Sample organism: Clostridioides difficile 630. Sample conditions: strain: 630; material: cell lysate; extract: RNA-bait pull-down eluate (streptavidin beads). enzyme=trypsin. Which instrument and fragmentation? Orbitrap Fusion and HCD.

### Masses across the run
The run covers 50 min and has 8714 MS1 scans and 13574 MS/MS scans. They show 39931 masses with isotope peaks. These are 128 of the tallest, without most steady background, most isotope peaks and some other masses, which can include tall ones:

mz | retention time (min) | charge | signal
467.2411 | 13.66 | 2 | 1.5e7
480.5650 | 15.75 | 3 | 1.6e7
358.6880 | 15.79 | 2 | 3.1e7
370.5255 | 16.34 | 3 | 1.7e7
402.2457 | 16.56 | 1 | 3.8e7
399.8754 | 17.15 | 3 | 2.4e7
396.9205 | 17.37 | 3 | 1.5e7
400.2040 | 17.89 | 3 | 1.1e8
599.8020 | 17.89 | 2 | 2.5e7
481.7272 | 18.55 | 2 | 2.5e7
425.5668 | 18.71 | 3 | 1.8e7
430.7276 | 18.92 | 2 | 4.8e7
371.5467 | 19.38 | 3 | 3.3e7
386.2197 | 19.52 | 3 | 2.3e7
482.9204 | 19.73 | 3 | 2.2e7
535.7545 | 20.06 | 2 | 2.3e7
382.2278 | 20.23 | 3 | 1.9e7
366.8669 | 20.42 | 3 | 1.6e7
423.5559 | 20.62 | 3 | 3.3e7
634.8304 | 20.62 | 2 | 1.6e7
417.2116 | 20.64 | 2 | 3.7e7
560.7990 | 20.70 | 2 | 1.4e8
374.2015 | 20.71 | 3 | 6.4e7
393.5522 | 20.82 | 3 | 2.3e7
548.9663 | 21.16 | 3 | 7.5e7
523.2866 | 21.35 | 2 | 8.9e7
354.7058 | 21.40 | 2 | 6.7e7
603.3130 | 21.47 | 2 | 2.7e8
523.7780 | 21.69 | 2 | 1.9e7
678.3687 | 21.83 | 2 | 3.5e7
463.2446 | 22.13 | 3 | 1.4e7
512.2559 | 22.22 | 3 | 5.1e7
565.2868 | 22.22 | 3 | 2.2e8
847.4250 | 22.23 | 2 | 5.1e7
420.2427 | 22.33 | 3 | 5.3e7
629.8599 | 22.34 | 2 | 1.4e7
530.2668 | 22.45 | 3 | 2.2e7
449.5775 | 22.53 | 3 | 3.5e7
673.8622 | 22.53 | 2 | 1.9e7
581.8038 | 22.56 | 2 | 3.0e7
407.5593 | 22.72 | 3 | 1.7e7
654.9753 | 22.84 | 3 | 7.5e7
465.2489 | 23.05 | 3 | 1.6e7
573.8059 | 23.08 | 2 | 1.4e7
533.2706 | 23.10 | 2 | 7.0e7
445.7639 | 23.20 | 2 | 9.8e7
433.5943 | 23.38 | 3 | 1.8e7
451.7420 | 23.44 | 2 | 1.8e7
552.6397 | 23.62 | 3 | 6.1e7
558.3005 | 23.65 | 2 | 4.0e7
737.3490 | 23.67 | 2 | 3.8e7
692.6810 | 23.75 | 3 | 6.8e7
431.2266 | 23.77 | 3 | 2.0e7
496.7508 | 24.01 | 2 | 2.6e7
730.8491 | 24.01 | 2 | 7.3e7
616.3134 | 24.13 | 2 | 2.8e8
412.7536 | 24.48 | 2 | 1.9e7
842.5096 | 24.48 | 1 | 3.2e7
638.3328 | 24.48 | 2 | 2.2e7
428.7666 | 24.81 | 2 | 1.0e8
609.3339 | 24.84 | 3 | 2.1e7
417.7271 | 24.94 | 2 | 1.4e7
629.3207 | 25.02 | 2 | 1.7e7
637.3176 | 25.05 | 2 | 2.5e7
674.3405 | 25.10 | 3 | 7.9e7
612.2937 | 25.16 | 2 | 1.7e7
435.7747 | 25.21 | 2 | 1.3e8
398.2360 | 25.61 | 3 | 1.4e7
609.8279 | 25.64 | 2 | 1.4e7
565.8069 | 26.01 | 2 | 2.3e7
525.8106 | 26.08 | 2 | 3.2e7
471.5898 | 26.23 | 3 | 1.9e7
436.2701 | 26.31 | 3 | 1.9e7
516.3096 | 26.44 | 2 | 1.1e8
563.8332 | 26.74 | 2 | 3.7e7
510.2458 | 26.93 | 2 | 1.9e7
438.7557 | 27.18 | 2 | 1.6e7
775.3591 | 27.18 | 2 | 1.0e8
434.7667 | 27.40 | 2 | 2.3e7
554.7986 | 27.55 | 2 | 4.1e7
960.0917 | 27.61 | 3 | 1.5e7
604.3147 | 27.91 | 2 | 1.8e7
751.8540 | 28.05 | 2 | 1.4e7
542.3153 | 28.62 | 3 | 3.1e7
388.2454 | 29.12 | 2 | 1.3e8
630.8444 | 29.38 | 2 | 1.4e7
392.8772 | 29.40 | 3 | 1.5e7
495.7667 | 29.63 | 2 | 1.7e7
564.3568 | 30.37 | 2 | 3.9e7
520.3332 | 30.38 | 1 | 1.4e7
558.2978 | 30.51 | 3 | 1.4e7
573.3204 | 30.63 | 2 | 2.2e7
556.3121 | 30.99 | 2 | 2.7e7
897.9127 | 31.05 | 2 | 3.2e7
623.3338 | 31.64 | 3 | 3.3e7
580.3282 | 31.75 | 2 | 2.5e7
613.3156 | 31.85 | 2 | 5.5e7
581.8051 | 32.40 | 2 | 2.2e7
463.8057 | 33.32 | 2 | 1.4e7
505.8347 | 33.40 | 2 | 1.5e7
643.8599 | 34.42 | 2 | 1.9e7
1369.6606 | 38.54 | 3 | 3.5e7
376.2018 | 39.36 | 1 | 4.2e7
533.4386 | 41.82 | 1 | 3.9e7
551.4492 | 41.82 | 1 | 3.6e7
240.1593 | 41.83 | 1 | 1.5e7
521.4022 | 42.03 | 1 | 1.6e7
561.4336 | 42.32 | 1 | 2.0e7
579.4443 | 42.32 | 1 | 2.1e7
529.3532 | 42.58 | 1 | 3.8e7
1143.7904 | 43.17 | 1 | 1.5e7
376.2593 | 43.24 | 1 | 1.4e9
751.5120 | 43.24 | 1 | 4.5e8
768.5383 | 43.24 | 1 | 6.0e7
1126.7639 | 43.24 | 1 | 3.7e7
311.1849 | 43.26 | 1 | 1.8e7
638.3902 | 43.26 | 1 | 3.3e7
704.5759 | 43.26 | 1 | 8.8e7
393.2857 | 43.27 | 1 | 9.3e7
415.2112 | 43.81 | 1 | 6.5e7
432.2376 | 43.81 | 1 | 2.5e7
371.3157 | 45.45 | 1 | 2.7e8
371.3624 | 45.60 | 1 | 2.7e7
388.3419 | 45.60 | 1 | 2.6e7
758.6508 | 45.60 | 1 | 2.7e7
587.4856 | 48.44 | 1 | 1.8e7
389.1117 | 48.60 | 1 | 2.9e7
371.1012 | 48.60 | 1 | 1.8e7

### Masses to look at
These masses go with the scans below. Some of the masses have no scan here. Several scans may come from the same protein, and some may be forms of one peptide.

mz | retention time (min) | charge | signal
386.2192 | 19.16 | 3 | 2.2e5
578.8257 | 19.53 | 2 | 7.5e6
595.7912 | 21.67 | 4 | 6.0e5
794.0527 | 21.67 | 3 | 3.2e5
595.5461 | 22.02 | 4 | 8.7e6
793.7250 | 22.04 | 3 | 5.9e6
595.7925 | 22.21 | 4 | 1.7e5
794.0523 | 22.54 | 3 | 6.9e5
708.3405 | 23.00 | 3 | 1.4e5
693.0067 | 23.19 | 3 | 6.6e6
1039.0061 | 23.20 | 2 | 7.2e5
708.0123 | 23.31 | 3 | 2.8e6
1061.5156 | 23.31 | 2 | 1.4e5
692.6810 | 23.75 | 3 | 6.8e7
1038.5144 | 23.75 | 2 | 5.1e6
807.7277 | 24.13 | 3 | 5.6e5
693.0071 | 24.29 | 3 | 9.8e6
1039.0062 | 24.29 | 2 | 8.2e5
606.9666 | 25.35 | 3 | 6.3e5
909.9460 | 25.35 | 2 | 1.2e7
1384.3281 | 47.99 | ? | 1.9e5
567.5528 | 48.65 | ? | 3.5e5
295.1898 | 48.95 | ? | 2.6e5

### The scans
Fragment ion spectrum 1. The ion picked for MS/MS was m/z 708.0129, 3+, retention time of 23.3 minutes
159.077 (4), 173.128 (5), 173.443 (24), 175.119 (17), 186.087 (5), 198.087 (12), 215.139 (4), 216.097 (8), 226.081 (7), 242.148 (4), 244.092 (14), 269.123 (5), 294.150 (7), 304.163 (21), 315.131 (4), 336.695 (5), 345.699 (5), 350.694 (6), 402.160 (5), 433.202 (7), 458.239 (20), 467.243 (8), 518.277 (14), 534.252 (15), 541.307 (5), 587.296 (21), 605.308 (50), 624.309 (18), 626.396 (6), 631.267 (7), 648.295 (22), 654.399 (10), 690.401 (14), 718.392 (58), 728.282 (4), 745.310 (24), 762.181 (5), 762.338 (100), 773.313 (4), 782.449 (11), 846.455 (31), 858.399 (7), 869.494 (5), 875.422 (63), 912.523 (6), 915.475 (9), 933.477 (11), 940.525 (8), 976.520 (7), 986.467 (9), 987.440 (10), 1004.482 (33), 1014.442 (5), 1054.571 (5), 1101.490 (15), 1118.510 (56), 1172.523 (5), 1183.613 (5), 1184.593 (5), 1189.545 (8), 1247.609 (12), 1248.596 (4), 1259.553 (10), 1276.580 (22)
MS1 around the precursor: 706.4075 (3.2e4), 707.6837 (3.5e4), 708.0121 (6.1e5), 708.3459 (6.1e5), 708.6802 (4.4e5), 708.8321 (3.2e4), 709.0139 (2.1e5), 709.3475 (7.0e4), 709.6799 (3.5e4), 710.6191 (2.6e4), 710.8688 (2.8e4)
Best hit: M(ox)RTLSLQSANEINNTEER
Confidence: 0.99
Protein: Flagellin (fliC, Q18CX7)
Fragment matches: [(159.077, "int(SA)"), (175.119, "y1+"), (186.087, "int(AN)"), (198.087, "int(QS-H2O)"), (215.139, "int(TL)"), (216.097, "int(QS)"), (226.081, "int(NE-H2O)"), (244.092, "int(NE)"), (294.150, "b5-H2O++"), (304.163, "y2+"), (315.131, "int(ANE)"), (350.694, "b6-H2O++"), (402.160, "int(SANE)"), (433.202, "y3+"), (458.239, "b8-H2O++"), (467.243, "b8++"), (518.277, "b4+"), (534.252, "y4+"), (541.307, "b5-CH4SO+"), (587.296, "b5-H2O+"), (605.308, "b5+"), (624.309, "b11++"), (631.267, "y5-NH3+"), (648.295, "y5+"), (654.399, "b6-CH4SO+"), (690.401, "a6+"), (718.392, "b6+"), (745.310, "y6-NH3+"), (762.338, "y6+"), (782.449, "b7-CH4SO+"), (846.455, "b7+"), (858.399, "y7-NH3+"), (875.422, "y7+"), (915.475, "b8-H2O+"), (933.477, "b8+"), (940.525, "b9-CH4SO+"), (987.440, "y8-NH3+"), (1054.571, "b10-CH4SO+"), (1101.490, "y9-NH3+"), (1118.510, "y9+"), (1172.523, "y10-NH3+"), (1183.613, "b11-CH4SO+"), (1189.545, "y10+"), (1247.609, "b11+"), (1259.553, "y11-NH3+"), (1276.580, "y11+")]

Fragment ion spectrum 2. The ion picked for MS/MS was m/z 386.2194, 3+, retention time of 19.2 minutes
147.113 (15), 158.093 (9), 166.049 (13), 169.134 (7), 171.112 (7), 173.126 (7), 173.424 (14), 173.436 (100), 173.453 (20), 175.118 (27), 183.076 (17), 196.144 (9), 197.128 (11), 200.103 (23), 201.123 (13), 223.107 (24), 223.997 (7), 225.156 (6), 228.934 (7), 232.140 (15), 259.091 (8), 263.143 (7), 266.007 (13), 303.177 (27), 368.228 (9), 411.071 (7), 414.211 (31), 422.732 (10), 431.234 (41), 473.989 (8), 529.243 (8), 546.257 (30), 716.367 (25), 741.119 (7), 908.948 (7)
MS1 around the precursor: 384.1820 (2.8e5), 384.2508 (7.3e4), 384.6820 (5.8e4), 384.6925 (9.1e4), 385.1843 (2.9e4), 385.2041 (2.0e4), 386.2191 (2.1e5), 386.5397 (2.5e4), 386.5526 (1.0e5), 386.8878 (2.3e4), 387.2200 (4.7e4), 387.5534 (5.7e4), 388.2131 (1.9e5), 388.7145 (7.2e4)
Best hit: AQIKGLDQAGR
Confidence: 0.50
Runners-up: AQLKGLDQAGR - 0.50
I/L variants: identical fragment masses.
Protein: Flagellin (fliC, Q18CX7)
Fragment matches (top candidate): [(158.093, "y1-NH3+"), (171.112, "int(GL)"), (175.118, "y1+"), (183.076, "b2-NH3+"), (200.103, "b2+"), (232.140, "y2+"), (303.177, "y3+"), (414.211, "y4-NH3+"), (422.732, "y8++"), (431.234, "y4+"), (546.257, "y5+"), (716.367, "y7+")]

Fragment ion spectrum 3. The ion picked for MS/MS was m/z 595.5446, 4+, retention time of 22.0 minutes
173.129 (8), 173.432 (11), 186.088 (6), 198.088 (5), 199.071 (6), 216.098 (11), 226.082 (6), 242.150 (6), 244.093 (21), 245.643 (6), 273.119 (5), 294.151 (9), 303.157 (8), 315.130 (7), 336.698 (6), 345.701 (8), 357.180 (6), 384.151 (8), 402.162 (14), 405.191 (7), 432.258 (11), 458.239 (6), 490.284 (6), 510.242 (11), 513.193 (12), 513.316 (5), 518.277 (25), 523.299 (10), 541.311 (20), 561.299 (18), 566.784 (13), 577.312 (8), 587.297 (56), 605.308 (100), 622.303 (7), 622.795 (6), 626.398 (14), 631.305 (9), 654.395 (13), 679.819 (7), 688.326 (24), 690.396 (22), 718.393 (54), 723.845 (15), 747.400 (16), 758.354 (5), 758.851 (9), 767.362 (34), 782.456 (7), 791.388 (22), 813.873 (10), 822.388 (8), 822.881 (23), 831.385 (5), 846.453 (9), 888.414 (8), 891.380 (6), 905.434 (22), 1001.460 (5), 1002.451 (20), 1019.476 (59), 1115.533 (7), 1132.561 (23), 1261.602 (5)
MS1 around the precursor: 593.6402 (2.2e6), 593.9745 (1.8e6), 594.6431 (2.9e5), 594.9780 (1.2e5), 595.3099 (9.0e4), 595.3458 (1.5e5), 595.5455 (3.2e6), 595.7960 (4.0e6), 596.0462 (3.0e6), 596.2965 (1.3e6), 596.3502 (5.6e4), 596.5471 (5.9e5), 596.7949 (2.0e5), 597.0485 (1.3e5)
Compared with scan 1, the neutral mass is about 257.13 Da heavier. Shared peaks include scan 1's b4+, b5+, b6+ and b7+. Shifted by that mass: scan 1's y1+ to 432.258 (y3+ here), y2+ to 561.299 (y4+ here), y4+ to 791.388 (y6+ here), y5+ to 905.434 (y7+ here), y6+ to 1019.476 (y8+ here).
Best hit: M(ox)RTLSLQSANEINNTEEREK
Confidence: 0.99
Protein: Flagellin (fliC, Q18CX7)
Fragment matches: [(186.088, "int(AN)"), (198.088, "int(QS-H2O)"), (216.098, "int(QS)"), (226.082, "int(NE-H2O)"), (242.150, "int(LQ)"), (244.093, "int(NE)"), (273.119, "int(SAN)"), (294.151, "b5-H2O++"), (303.157, "b5++"), (315.130, "int(ANE)"), (357.180, "int(NEI)"), (402.162, "int(SANE)"), (405.191, "b3+"), (432.258, "y3+"), (458.239, "b8-H2O++"), (490.284, "a4+"), (510.242, "y8++"), (518.277, "b4+"), (541.311, "b5-CH4SO+"), (561.299, "y4+"), (566.784, "y9++"), (577.312, "a5+"), (587.297, "b5-H2O+"), (605.308, "b5+"), (622.303, "y10-H2O++"), (622.795, "y10-NH3++"), (631.305, "y10++"), (654.395, "b6-CH4SO+"), (679.819, "y11-NH3++"), (688.326, "y11++"), (690.396, "a6+"), (718.393, "b6+"), (723.845, "y12++"), (758.354, "y13-H2O++"), (758.851, "y13-NH3++"), (767.362, "y13++"), (782.456, "b7-CH4SO+"), (791.388, "y6+"), (822.388, "y14-H2O++"), (822.881, "y14-NH3++"), (831.385, "y14++"), (846.453, "b7+"), (888.414, "y7-NH3+"), (905.434, "y7+"), (1001.460, "y8-H2O+"), (1002.451, "y8-NH3+"), (1019.476, "y8+"), (1115.533, "y9-NH3+"), (1132.561, "y9+"), (1261.602, "y10+")]

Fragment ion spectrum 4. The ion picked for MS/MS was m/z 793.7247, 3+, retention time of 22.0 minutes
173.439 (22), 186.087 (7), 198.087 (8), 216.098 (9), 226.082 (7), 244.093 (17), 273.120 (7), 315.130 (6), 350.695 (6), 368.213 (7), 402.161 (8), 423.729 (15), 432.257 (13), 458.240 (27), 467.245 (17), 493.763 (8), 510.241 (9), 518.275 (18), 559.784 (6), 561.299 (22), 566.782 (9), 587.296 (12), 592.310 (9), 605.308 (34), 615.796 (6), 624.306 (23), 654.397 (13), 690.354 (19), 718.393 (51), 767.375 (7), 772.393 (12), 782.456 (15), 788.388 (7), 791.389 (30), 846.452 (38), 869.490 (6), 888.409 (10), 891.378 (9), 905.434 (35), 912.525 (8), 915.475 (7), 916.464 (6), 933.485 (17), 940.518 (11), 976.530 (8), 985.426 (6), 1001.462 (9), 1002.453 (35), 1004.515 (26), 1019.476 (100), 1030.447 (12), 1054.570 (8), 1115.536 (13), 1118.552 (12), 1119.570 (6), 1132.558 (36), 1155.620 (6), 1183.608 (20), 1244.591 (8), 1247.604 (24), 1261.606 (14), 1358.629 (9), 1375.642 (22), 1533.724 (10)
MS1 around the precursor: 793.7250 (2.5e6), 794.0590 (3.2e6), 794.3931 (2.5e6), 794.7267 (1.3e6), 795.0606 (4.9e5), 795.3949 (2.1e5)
The same neutral mass as scan 3, in a different charge state and at about the same time. Recurring here: scan 3's y4+, y6+, y7+, y8+, y8++, y9+, y9++ and y10+.
Best hit: M(ox)RTLSLQSANEINNTEEREK
Confidence: 0.98
Protein: Flagellin (fliC, Q18CX7)
Fragment matches: [(186.087, "int(AN)"), (198.087, "int(QS-H2O)"), (216.098, "int(QS)"), (226.082, "int(NE-H2O)"), (244.093, "int(NE)"), (273.120, "int(SAN)"), (315.130, "int(ANE)"), (350.695, "b6-H2O++"), (402.161, "int(SANE)"), (423.729, "b7++"), (432.257, "y3+"), (458.240, "b8-H2O++"), (467.245, "b8++"), (493.763, "b9-H2O++"), (510.241, "y8++"), (518.275, "b4+"), (559.784, "b10++"), (561.299, "y4+"), (566.782, "y9++"), (587.296, "b5-H2O+"), (605.308, "b5+"), (615.796, "b11-NH3++"), (624.306, "b11++"), (654.397, "b6-CH4SO+"), (718.393, "b6+"), (772.393, "precursor-CH4SO+++"), (782.456, "b7-CH4SO+"), (791.389, "y6+"), (846.452, "b7+"), (888.409, "y7-NH3+"), (905.434, "y7+"), (915.475, "b8-H2O+"), (916.464, "b8-NH3+"), (933.485, "b8+"), (940.518, "b9-CH4SO+"), (976.530, "a9+"), (1001.462, "y8-H2O+"), (1002.453, "y8-NH3+"), (1004.515, "b9+"), (1019.476, "y8+"), (1054.570, "b10-CH4SO+"), (1115.536, "y9-NH3+"), (1118.552, "b10+"), (1132.558, "y9+"), (1183.608, "b11-CH4SO+"), (1247.604, "b11+"), (1261.606, "y10+"), (1358.629, "y11-NH3+"), (1375.642, "y11+"), (1533.724, "y13+")]

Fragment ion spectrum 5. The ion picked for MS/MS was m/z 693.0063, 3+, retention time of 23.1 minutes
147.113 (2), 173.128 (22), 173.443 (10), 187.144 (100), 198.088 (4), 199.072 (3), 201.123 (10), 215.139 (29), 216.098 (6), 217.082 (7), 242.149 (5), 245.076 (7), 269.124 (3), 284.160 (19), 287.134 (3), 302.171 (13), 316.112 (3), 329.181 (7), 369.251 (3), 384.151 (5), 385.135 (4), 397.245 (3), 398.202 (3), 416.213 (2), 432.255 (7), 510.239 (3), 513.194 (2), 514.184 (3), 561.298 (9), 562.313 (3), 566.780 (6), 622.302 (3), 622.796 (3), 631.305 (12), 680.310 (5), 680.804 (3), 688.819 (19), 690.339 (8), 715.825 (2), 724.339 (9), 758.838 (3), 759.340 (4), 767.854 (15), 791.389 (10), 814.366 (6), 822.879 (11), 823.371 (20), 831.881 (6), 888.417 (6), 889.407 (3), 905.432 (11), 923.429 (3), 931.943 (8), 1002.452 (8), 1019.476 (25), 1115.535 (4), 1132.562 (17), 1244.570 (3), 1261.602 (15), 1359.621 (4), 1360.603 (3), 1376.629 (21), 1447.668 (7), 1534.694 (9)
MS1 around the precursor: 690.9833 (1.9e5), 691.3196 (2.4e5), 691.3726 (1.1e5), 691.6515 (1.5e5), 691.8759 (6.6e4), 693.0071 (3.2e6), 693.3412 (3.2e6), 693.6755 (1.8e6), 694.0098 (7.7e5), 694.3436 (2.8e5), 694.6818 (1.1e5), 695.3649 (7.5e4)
Relative to scan 3, this peptide measures about 302.15 Da lighter. Recurring here: scan 3's y6+, y7+, y8+, y8++, y9+, y9++, y10+ and y10++.
Best hit: TLSLQSAN(deam)EINNTEEREK
Confidence: 0.99
Protein: Flagellin (fliC, Q18CX7)
Fragment matches: [(147.113, "y1+"), (173.128, "int(LS-CO)"), (187.144, "a2+"), (198.088, "int(QS-H2O)"), (201.123, "int(LS)"), (215.139, "b2+"), (216.098, "int(QS)"), (217.082, "int(N(deam)E-CO)"), (242.149, "int(LQ)"), (245.076, "int(N(deam)E)"), (269.124, "int(QSA-H2O)"), (284.160, "b3-H2O+"), (287.134, "int(QSA)"), (302.171, "b3+"), (316.112, "int(AN(deam)E)"), (329.181, "int(SLQ)"), (397.245, "b4-H2O+"), (416.213, "int(SLQS)"), (432.255, "y3+"), (510.239, "y8++"), (561.298, "y4+"), (566.780, "y9++"), (622.302, "y10-H2O++"), (622.796, "y10-NH3++"), (631.305, "y10++"), (680.310, "y11-NH3++"), (688.819, "y11++"), (690.339, "y5+"), (715.825, "y12-NH3++"), (724.339, "y12++"), (759.340, "y13-NH3++"), (767.854, "y13++"), (791.389, "y6+"), (822.879, "y14-H2O++"), (823.371, "y14-NH3++"), (831.881, "y14++"), (888.417, "y15++"), (905.432, "y7+"), (923.429, "y16-NH3++"), (931.943, "y16++"), (1002.452, "y8-NH3+"), (1019.476, "y8+"), (1115.535, "y9-NH3+"), (1132.562, "y9+"), (1244.570, "y10-NH3+"), (1261.602, "y10+"), (1376.629, "y11+"), (1447.668, "y12+"), (1534.694, "y13+")]

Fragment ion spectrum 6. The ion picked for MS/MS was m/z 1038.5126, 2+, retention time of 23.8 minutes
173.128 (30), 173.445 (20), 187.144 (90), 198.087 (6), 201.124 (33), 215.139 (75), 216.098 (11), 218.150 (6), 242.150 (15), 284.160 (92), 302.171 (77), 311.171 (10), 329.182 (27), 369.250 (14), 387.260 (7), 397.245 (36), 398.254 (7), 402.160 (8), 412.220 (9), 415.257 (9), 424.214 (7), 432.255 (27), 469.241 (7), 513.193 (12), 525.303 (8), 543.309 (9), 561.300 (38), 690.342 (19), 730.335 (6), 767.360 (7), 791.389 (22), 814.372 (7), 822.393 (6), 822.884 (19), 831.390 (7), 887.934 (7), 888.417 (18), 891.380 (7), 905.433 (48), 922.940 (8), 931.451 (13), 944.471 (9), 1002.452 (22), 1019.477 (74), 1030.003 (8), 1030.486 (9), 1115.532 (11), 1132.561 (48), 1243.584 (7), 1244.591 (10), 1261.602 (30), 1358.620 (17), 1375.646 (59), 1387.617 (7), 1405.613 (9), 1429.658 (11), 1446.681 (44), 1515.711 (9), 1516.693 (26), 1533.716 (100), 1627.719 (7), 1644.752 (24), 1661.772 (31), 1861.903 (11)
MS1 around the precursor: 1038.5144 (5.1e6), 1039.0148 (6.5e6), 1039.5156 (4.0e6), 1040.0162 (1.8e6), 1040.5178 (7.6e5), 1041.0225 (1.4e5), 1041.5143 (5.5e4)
Against scan 5, this peptide measures about 0.99 Da lighter. Recurring here: that scan's y3+, y4+, y5+, y6+, y7+, y8+, y9+ and y10+. Moved by the same mass, divided by the ion's charge: that scan's y11+ to 1375.646, y12+ to 1446.681, y13+ to 1533.716, y13++ to 767.360, y14++ to 831.390.
Best hit: TLSLQSANEINNTEEREK
Confidence: 0.99
Protein: Flagellin (fliC, Q18CX7)
Fragment matches: [(173.128, "int(LS-CO)"), (187.144, "a2+"), (198.087, "int(QS-H2O)"), (201.124, "int(LS)"), (215.139, "b2+"), (216.098, "int(QS)"), (242.150, "int(LQ)"), (284.160, "b3-H2O+"), (302.171, "b3+"), (311.171, "int(SLQ-H2O)"), (329.182, "int(SLQ)"), (387.260, "a4+"), (397.245, "b4-H2O+"), (402.160, "int(SANE)"), (415.257, "b4+"), (432.255, "y3+"), (525.303, "b5-H2O+"), (543.309, "b5+"), (561.300, "y4+"), (690.342, "y5+"), (767.360, "y13++"), (791.389, "y6+"), (822.884, "y14-NH3++"), (831.390, "y14++"), (887.934, "y15++"), (905.433, "y7+"), (922.940, "y16-NH3++"), (931.451, "y16++"), (944.471, "b9+"), (1002.452, "y8-NH3+"), (1019.477, "y8+"), (1030.003, "precursor-NH3++"), (1115.532, "y9-NH3+"), (1132.561, "y9+"), (1243.584, "y10-H2O+"), (1244.591, "y10-H2O+ isotope"), (1261.602, "y10+"), (1358.620, "y11-NH3+"), (1375.646, "y11+"), (1429.658, "y12-NH3+"), (1446.681, "y12+"), (1516.693, "y13-NH3+"), (1533.716, "y13+"), (1661.772, "y14+"), (1861.903, "y16+")]

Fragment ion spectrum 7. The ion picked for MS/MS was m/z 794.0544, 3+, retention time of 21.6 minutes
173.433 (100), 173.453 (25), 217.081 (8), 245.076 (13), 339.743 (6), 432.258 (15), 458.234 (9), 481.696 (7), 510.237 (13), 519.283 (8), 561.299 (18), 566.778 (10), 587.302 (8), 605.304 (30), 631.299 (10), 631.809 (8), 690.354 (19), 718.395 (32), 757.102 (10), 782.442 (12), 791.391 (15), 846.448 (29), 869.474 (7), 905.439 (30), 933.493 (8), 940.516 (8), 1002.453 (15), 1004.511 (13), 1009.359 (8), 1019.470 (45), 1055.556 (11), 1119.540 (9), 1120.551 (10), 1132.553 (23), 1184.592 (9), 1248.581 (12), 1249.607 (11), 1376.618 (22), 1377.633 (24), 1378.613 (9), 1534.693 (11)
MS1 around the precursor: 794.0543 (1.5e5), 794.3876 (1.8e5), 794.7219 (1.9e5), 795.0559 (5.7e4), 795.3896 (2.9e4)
Against scan 4, the neutral mass is about 0.99 Da heavier. The peaks in common include scan 4's y3+, y4+, y6+, y7+, y8+, y8++, y9+ and y9++. Moved by the same mass: scan 4's b10+ to 1119.540, b11+ to 1248.581, y11+ to 1376.618, y13+ to 1534.693.
Best hit: M(ox)RTLSLQSAN(deam)EINNTEEREK
Confidence: 0.99
Protein: Flagellin (fliC, Q18CX7)
Fragment matches: [(217.081, "int(N(deam)E-CO)"), (245.076, "int(N(deam)E)"), (432.258, "y3+"), (458.234, "b8-H2O++"), (510.237, "y8++"), (561.299, "y4+"), (566.778, "y9++"), (587.302, "b5-H2O+"), (605.304, "b5+"), (631.299, "y10++"), (690.354, "y5+"), (718.395, "b6+"), (791.391, "y6+"), (846.448, "b7+"), (869.474, "b8-CH4SO+"), (905.439, "y7+"), (933.493, "b8+"), (940.516, "b9-CH4SO+"), (1002.453, "y8-NH3+"), (1004.511, "b9+"), (1019.470, "y8+"), (1119.540, "b10+"), (1120.551, "b10+ isotope"), (1132.553, "y9+"), (1184.592, "b11-CH4SO+"), (1248.581, "b11+"), (1376.618, "y11+"), (1377.633, "y11+ isotope"), (1534.693, "y13+")]

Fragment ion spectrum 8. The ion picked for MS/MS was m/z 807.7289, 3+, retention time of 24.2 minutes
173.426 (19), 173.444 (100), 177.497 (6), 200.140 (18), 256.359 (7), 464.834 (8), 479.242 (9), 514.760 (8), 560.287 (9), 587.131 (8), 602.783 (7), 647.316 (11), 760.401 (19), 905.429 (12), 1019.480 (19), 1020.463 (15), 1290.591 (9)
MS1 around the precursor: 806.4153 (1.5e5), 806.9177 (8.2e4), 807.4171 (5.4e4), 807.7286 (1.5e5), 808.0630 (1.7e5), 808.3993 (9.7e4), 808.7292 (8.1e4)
Best hit: (ac)-M(ox)RTLSLQSANEINNTEEREK
Confidence: 0.40
Protein: Flagellin (fliC, Q18CX7), if the peptide is right
Fragment matches: [(479.242, "b8-H2O++"), (514.760, "b9-H2O++"), (560.287, "b4+"), (647.316, "b5+"), (760.401, "b6+"), (905.429, "y7+"), (1019.480, "y8+")]

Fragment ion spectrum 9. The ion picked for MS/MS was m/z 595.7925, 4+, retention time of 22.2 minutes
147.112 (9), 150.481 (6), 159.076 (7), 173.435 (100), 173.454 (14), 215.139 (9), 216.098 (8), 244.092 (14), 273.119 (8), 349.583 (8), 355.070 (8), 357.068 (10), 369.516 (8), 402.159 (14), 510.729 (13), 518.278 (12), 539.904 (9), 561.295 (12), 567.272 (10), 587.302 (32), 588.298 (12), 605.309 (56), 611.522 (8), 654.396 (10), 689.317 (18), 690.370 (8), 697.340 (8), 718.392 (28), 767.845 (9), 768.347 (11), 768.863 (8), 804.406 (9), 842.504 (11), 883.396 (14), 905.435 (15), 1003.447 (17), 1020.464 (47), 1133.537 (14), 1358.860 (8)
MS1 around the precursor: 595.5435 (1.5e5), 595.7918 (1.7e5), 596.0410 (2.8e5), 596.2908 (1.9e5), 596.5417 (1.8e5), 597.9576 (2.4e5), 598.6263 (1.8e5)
Same neutral mass as scan 7, at another charge. A modification may sit on another residue here, which would move the fragments between the two sites. The peaks in common include that scan's b5+, b6+, y4+ and y7+.
Best hit: M(ox)RTLSLQSANEIN(deam)NTEEREK
Confidence: 0.85
Protein: Flagellin (fliC, Q18CX7)
Fragment matches: [(147.112, "y1+"), (159.076, "int(SA)"), (215.139, "int(TL)"), (216.098, "int(QS)"), (244.092, "int(NE)"), (273.119, "int(SAN)"), (402.159, "int(SANE)"), (510.729, "y8++"), (518.278, "b4+"), (561.295, "y4+"), (567.272, "y9++"), (587.302, "b5-H2O+"), (605.309, "b5+"), (718.392, "b6+"), (767.845, "y13++"), (768.347, "y13++ isotope"), (905.435, "y7+"), (1003.447, "y8-NH3+"), (1020.464, "y8+"), (1133.537, "y9+")]

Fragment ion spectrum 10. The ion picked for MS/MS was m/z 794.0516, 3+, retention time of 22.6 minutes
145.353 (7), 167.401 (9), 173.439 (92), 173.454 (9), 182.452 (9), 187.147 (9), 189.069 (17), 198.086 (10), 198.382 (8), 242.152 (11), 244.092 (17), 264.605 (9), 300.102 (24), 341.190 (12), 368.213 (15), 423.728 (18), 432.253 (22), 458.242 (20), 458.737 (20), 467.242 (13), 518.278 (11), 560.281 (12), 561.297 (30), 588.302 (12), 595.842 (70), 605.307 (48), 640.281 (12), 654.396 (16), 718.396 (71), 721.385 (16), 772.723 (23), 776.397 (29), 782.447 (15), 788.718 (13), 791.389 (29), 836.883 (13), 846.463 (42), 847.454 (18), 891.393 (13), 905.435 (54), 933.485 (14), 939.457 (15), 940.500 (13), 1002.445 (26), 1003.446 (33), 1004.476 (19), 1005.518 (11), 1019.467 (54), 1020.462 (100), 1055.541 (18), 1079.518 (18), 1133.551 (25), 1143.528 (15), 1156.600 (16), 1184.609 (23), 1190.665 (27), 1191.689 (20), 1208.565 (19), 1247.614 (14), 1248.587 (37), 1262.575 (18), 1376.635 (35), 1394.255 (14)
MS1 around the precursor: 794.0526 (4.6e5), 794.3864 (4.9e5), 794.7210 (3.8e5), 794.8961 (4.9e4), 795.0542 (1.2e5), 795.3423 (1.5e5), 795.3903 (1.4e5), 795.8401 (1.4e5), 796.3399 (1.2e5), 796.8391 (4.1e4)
The same neutral mass as scan 9, at another charge and at about the same time. The peaks in common include scan 9's b4+, b5+, b6+, y4+, y7+, y8+ and y9+.
Best hit: M(ox)RTLSLQSANEIN(deam)NTEEREK
Confidence: 0.85
Runners-up: M(ox)RTLSLQSAN(deam)EINNTEEREK - 0.05
The peaks do not settle the modification site.
Protein: Flagellin (fliC, Q18CX7)
Fragment matches (top candidate): [(242.152, "int(LQ)"), (244.092, "int(NE)"), (423.728, "b7++"), (432.253, "y3+"), (458.242, "b8-H2O++"), (458.737, "b8-NH3++"), (467.242, "b8++"), (518.278, "b4+"), (561.297, "y4+"), (605.307, "b5+"), (654.396, "b6-CH4SO+"), (718.396, "b6+"), (772.723, "precursor-CH4SO+++"), (791.389, "y6+"), (846.463, "b7+"), (905.435, "y7+"), (933.485, "b8+"), (1002.445, "y8-H2O+"), (1003.446, "y8-NH3+"), (1020.462, "y8+"), (1133.551, "y9+"), (1247.614, "b11+"), (1262.575, "y10+"), (1376.635, "y11+")]

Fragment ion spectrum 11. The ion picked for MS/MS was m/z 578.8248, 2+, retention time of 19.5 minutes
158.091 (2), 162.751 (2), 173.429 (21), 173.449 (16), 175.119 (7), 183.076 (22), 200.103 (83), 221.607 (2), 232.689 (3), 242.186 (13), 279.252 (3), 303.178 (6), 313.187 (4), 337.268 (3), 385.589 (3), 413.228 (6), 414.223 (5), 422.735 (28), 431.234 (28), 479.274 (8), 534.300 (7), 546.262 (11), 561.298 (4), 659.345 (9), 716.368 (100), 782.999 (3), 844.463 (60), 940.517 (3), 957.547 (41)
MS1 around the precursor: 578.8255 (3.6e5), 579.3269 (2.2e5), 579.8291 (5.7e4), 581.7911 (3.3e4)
Best hit: AQIKGLDQAGR
Confidence: 0.50
Runners-up: AQLKGLDQAGR - 0.50
I/L variants: identical fragment masses.
Protein: Flagellin (fliC, Q18CX7)
Fragment matches (top candidate): [(158.091, "y1-NH3+"), (175.119, "y1+"), (183.076, "b2-NH3+"), (200.103, "b2+"), (242.186, "int(IK)"), (303.178, "y3+"), (313.187, "b3+"), (413.228, "y4-H2O+"), (414.223, "y8-NH3++"), (422.735, "y8++"), (431.234, "y4+"), (479.274, "y9++"), (534.300, "y10-H2O++"), (546.262, "y5+"), (659.345, "y6+"), (716.368, "y7+"), (844.463, "y8+"), (940.517, "y9-NH3+"), (957.547, "y9+")]

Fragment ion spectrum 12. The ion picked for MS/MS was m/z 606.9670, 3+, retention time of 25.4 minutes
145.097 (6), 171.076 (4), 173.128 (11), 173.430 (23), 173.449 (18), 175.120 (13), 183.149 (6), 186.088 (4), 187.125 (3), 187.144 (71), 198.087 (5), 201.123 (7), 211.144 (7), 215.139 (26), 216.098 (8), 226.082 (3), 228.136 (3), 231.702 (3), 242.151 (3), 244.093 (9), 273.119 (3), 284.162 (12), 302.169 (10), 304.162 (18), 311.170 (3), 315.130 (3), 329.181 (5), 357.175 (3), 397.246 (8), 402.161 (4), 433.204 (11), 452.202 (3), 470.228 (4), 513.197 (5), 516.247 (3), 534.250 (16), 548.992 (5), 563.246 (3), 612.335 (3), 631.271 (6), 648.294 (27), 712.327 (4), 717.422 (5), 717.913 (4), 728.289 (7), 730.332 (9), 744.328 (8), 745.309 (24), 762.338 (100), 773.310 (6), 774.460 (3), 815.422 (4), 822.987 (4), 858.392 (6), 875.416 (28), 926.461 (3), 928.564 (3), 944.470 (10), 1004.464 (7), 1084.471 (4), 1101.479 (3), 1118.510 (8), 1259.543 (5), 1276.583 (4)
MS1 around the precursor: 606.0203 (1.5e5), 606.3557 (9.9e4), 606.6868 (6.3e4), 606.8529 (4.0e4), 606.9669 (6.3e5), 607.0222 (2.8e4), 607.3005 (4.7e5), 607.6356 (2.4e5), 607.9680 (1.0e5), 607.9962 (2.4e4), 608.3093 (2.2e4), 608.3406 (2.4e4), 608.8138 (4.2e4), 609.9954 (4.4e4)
Relative to scan 6, this peptide measures about 257.13 Da lighter. Shared peaks include that scan's b2+, b3+ and b9+. Shifted by that mass: scan 6's y3+ to 175.120 (y1+ here), y4+ to 304.162 (y2+ here), y5+ to 433.204 (y3+ here), y6+ to 534.250 (y4+ here), y7+ to 648.294 (y5+ here).
Best hit: TLSLQSANEINNTEER
Confidence: 0.99
Protein: Flagellin (fliC, Q18CX7)
Fragment matches: [(173.128, "int(LS-CO)"), (175.120, "y1+"), (186.088, "int(AN)"), (187.144, "a2+"), (198.087, "int(QS-H2O)"), (201.123, "int(LS)"), (215.139, "b2+"), (216.098, "int(QS)"), (226.082, "int(NE-H2O)"), (228.136, "int(IN)"), (242.151, "int(LQ)"), (244.093, "int(NE)"), (273.119, "int(SAN)"), (284.162, "b3-H2O+"), (302.169, "b3+"), (304.162, "y2+"), (311.170, "int(SLQ-H2O)"), (315.130, "int(ANE)"), (329.181, "int(SLQ)"), (357.175, "int(NEI)"), (397.246, "b4-H2O+"), (402.161, "int(SANE)"), (433.204, "y3+"), (516.247, "y4-H2O+"), (534.250, "y4+"), (612.335, "b6-H2O+"), (631.271, "y5-NH3+"), (648.294, "y5+"), (744.328, "y6-H2O+"), (745.309, "y6-NH3+"), (762.338, "y6+"), (815.422, "b8+"), (858.392, "y7-NH3+"), (875.416, "y7+"), (926.461, "b9-H2O+"), (944.470, "b9+"), (1004.464, "y8+"), (1101.479, "y9-NH3+"), (1118.510, "y9+"), (1259.543, "y11-NH3+"), (1276.583, "y11+")]

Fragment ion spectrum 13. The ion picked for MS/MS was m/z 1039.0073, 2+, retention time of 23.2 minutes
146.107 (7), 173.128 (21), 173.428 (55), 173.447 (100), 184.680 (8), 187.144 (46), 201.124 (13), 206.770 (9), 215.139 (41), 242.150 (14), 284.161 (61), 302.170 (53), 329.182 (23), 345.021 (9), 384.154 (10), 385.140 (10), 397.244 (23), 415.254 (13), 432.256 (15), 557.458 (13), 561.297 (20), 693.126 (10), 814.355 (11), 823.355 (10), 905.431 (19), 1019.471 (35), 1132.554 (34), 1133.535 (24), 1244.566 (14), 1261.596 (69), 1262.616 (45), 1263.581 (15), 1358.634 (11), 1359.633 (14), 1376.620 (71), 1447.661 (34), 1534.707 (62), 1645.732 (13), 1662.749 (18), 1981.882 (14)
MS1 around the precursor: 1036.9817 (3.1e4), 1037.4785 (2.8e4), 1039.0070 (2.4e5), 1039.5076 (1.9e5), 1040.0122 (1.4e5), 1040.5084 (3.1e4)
The same neutral mass as scan 5, at another charge and at about the same time. The peaks in common include that scan's y3+, y4+, y7+, y8+, y9+, y10+, y11+ and y12+.
Best hit: TLSLQSAN(deam)EINNTEEREK
Confidence: 0.99
Protein: Flagellin (fliC, Q18CX7)
Fragment matches: [(173.128, "int(LS-CO)"), (187.144, "a2+"), (201.124, "int(LS)"), (215.139, "b2+"), (242.150, "int(LQ)"), (284.161, "b3-H2O+"), (302.170, "b3+"), (329.182, "int(SLQ)"), (397.244, "b4-H2O+"), (415.254, "b4+"), (432.256, "y3+"), (561.297, "y4+"), (905.431, "y7+"), (1019.471, "y8+"), (1132.554, "y9+"), (1244.566, "y10-NH3+"), (1261.596, "y10+"), (1376.620, "y11+"), (1447.661, "y12+"), (1662.749, "y14+")]

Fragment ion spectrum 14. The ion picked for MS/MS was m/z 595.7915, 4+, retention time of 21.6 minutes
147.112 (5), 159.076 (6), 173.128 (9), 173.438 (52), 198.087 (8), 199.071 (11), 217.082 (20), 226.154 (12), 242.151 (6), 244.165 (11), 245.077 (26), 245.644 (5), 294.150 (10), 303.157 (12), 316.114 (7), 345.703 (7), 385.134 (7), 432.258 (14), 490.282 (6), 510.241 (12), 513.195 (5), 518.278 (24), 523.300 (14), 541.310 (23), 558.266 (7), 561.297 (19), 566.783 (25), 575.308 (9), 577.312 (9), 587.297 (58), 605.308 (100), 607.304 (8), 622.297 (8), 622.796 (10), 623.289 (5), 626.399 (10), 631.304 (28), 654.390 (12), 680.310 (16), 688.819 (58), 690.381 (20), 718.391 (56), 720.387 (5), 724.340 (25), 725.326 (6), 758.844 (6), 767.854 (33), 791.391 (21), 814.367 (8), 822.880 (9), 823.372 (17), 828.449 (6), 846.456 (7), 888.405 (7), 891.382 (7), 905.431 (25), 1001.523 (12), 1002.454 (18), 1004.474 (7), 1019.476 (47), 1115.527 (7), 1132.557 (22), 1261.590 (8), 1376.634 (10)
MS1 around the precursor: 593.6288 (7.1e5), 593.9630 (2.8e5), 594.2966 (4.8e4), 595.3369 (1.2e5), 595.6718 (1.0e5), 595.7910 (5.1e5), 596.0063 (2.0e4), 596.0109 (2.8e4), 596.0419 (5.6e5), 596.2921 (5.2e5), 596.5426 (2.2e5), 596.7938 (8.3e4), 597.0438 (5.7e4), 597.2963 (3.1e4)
The same neutral mass as scan 10, in a different charge state. A modification may sit on another residue here, which would move the fragments between the two sites. Shared peaks include that scan's b5+, b6+, b7+, y3+, y4+, y6+, y7+ and y11+.
Best hit: M(ox)RTLSLQSAN(deam)EINNTEEREK
Confidence: 0.99
Protein: Flagellin (fliC, Q18CX7)
Fragment matches: [(147.112, "y1+"), (159.076, "int(SA)"), (217.082, "int(N(deam)E-CO)"), (242.151, "int(LQ)"), (245.077, "int(N(deam)E)"), (294.150, "b5-H2O++"), (303.157, "b5++"), (316.114, "int(AN(deam)E)"), (432.258, "y3+"), (490.282, "a4+"), (510.241, "y8++"), (518.278, "b4+"), (541.310, "b5-CH4SO+"), (558.266, "y9-NH3++"), (561.297, "y4+"), (566.783, "y9++"), (577.312, "a5+"), (587.297, "b5-H2O+"), (605.308, "b5+"), (622.297, "y10-H2O++"), (622.796, "y10-NH3++"), (631.304, "y10++"), (654.390, "b6-CH4SO+"), (680.310, "y11-NH3++"), (688.819, "y11++"), (718.391, "b6+"), (724.340, "y12++"), (758.844, "y13-H2O++"), (767.854, "y13++"), (791.391, "y6+"), (822.880, "y14-H2O++"), (823.372, "y14-NH3++"), (828.449, "b7-H2O+"), (846.456, "b7+"), (888.405, "y7-NH3+"), (905.431, "y7+"), (1002.454, "y8-NH3+"), (1019.476, "y8+"), (1115.527, "y9-NH3+"), (1132.557, "y9+"), (1261.590, "y10+"), (1376.634, "y11+")]

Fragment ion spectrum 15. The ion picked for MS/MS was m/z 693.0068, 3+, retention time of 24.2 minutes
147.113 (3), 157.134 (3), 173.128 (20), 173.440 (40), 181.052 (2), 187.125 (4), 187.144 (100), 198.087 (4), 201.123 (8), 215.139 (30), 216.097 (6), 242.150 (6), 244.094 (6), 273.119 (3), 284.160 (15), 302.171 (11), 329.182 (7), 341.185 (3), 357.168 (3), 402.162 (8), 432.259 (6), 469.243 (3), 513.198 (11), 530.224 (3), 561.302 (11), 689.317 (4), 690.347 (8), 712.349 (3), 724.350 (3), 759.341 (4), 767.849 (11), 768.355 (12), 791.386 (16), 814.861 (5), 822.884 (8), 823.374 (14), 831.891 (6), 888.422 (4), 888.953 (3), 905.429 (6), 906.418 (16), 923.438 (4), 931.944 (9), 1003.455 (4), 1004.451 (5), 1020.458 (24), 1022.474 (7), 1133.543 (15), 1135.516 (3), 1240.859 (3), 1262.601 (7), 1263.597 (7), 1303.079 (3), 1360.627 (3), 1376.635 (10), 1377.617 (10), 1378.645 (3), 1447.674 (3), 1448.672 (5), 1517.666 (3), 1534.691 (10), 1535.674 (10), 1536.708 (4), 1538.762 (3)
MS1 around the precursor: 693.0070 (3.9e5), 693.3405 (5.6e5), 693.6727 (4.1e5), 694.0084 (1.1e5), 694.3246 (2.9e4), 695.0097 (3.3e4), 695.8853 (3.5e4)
Same neutral mass as scan 13, in a different charge state. A modification may sit on another residue here, which would move the fragments between the two sites. Recurring here: scan 13's b2+, b3+, y3+, y4+, y11+ and y12+.
Best hit: TLSLQSANEINN(deam)TEEREK
Confidence: 0.85
Runners-up: TLSLQSANEIN(deam)NTEEREK - 0.15
The peaks do not settle the modification site.
Protein: Flagellin (fliC, Q18CX7)
Fragment matches (top candidate): [(147.113, "y1+"), (173.128, "int(LS-CO)"), (187.144, "a2+"), (198.087, "int(QS-H2O)"), (201.123, "int(LS)"), (215.139, "b2+"), (216.097, "int(QS)"), (242.150, "int(LQ)"), (244.094, "int(NE)"), (273.119, "int(SAN)"), (284.160, "b3-H2O+"), (302.171, "b3+"), (329.182, "int(SLQ)"), (402.162, "int(SANE)"), (432.259, "y3+"), (561.302, "y4+"), (690.347, "y5+"), (724.350, "y12++"), (759.341, "y13-NH3++"), (767.849, "y13++"), (768.355, "y13++ isotope"), (791.386, "y6+"), (822.884, "y14-H2O++"), (823.374, "y14-NH3++"), (831.891, "y14++"), (888.422, "y15++"), (906.418, "y7+"), (923.438, "y16-NH3++"), (931.944, "y16++"), (1020.458, "y8+"), (1133.543, "y9+"), (1262.601, "y10+"), (1263.597, "y10+ isotope"), (1376.635, "y11+"), (1447.674, "y12+"), (1448.672, "y12+ isotope"), (1517.666, "y13-NH3+"), (1534.691, "y13+")]

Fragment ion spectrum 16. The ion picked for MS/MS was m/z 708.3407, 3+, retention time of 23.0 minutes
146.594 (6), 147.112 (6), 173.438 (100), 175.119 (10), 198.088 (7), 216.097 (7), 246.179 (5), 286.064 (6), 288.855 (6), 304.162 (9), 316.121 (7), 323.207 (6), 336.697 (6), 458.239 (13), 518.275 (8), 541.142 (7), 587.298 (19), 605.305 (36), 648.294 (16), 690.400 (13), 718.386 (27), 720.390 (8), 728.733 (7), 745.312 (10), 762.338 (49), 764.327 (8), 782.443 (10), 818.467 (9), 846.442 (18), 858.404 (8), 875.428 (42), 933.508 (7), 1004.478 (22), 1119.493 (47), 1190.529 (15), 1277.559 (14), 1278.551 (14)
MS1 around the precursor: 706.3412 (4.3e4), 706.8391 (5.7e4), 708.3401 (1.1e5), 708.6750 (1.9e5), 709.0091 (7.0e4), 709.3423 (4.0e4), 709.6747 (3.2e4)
Against scan 1, this peptide measures about 0.98 Da heavier. The peaks in common include scan 1's b5+, b6+, b7+, y1+, y2+, y5+, y6+ and y7+. Shifted by that mass: that scan's y9+ to 1119.493, y10+ to 1190.529, y11+ to 1277.559.
Best hit: M(ox)RTLSLQSAN(deam)EINNTEER
Confidence: 0.98
Protein: Flagellin (fliC, Q18CX7)
Fragment matches: [(175.119, "y1+"), (198.088, "int(QS-H2O)"), (216.097, "int(QS)"), (304.162, "y2+"), (458.239, "b8-H2O++"), (518.275, "b4+"), (587.298, "b5-H2O+"), (605.305, "b5+"), (648.294, "y5+"), (690.400, "a6+"), (718.386, "b6+"), (745.312, "y6-NH3+"), (762.338, "y6+"), (846.442, "b7+"), (858.404, "y7-NH3+"), (875.428, "y7+"), (1004.478, "y8+"), (1119.493, "y9+"), (1190.529, "y10+"), (1277.559, "y11+")]

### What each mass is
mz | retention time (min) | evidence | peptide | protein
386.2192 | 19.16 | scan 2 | AQIKGLDQAGR (I or L uncertain) | fliC
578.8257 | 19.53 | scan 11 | AQIKGLDQAGR (I or L uncertain) | fliC
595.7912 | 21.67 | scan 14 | M(ox)RTLSLQSAN(deam)EINNTEEREK | fliC
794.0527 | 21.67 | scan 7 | M(ox)RTLSLQSAN(deam)EINNTEEREK | fliC
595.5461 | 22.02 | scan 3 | M(ox)RTLSLQSANEINNTEEREK | fliC
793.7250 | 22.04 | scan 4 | M(ox)RTLSLQSANEINNTEEREK | fliC
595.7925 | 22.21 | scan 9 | M(ox)RTLSLQSANEIN(deam)NTEEREK | fliC
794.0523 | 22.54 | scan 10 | M(ox)RTLSLQSANEIN(deam)NTEEREK (site uncertain) | fliC
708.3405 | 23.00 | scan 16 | M(ox)RTLSLQSAN(deam)EINNTEER | fliC
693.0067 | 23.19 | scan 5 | TLSLQSAN(deam)EINNTEEREK | fliC
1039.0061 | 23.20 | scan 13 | TLSLQSAN(deam)EINNTEEREK | fliC
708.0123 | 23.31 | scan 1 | M(ox)RTLSLQSANEINNTEER | fliC
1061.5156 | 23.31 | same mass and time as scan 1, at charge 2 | M(ox)RTLSLQSANEINNTEER | fliC
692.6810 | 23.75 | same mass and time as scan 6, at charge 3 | TLSLQSANEINNTEEREK | fliC
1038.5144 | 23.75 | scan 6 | TLSLQSANEINNTEEREK | fliC
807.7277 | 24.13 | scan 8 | (ac)-M(ox)RTLSLQSANEINNTEEREK (only a guess) | fliC, if the peptide is right
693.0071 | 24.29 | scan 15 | TLSLQSANEINN(deam)TEEREK (site uncertain) | fliC
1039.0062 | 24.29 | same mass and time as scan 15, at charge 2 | TLSLQSANEINN(deam)TEEREK (site uncertain) | fliC
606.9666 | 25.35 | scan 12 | TLSLQSANEINNTEER | fliC
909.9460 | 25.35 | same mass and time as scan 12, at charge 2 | TLSLQSANEINNTEER | fliC
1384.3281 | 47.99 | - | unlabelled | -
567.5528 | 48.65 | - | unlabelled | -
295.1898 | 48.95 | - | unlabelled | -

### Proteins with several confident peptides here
- Scans 1, 2, 3, 4, 5, 6, 7, 9, 10, 11, 12, 13, 14, 15 and 16: 5 peptides of Flagellin (fliC, Q18CX7). These scans cover residues 54-64 and 90-109 of its 290 residues. Scan 8 may belong here too.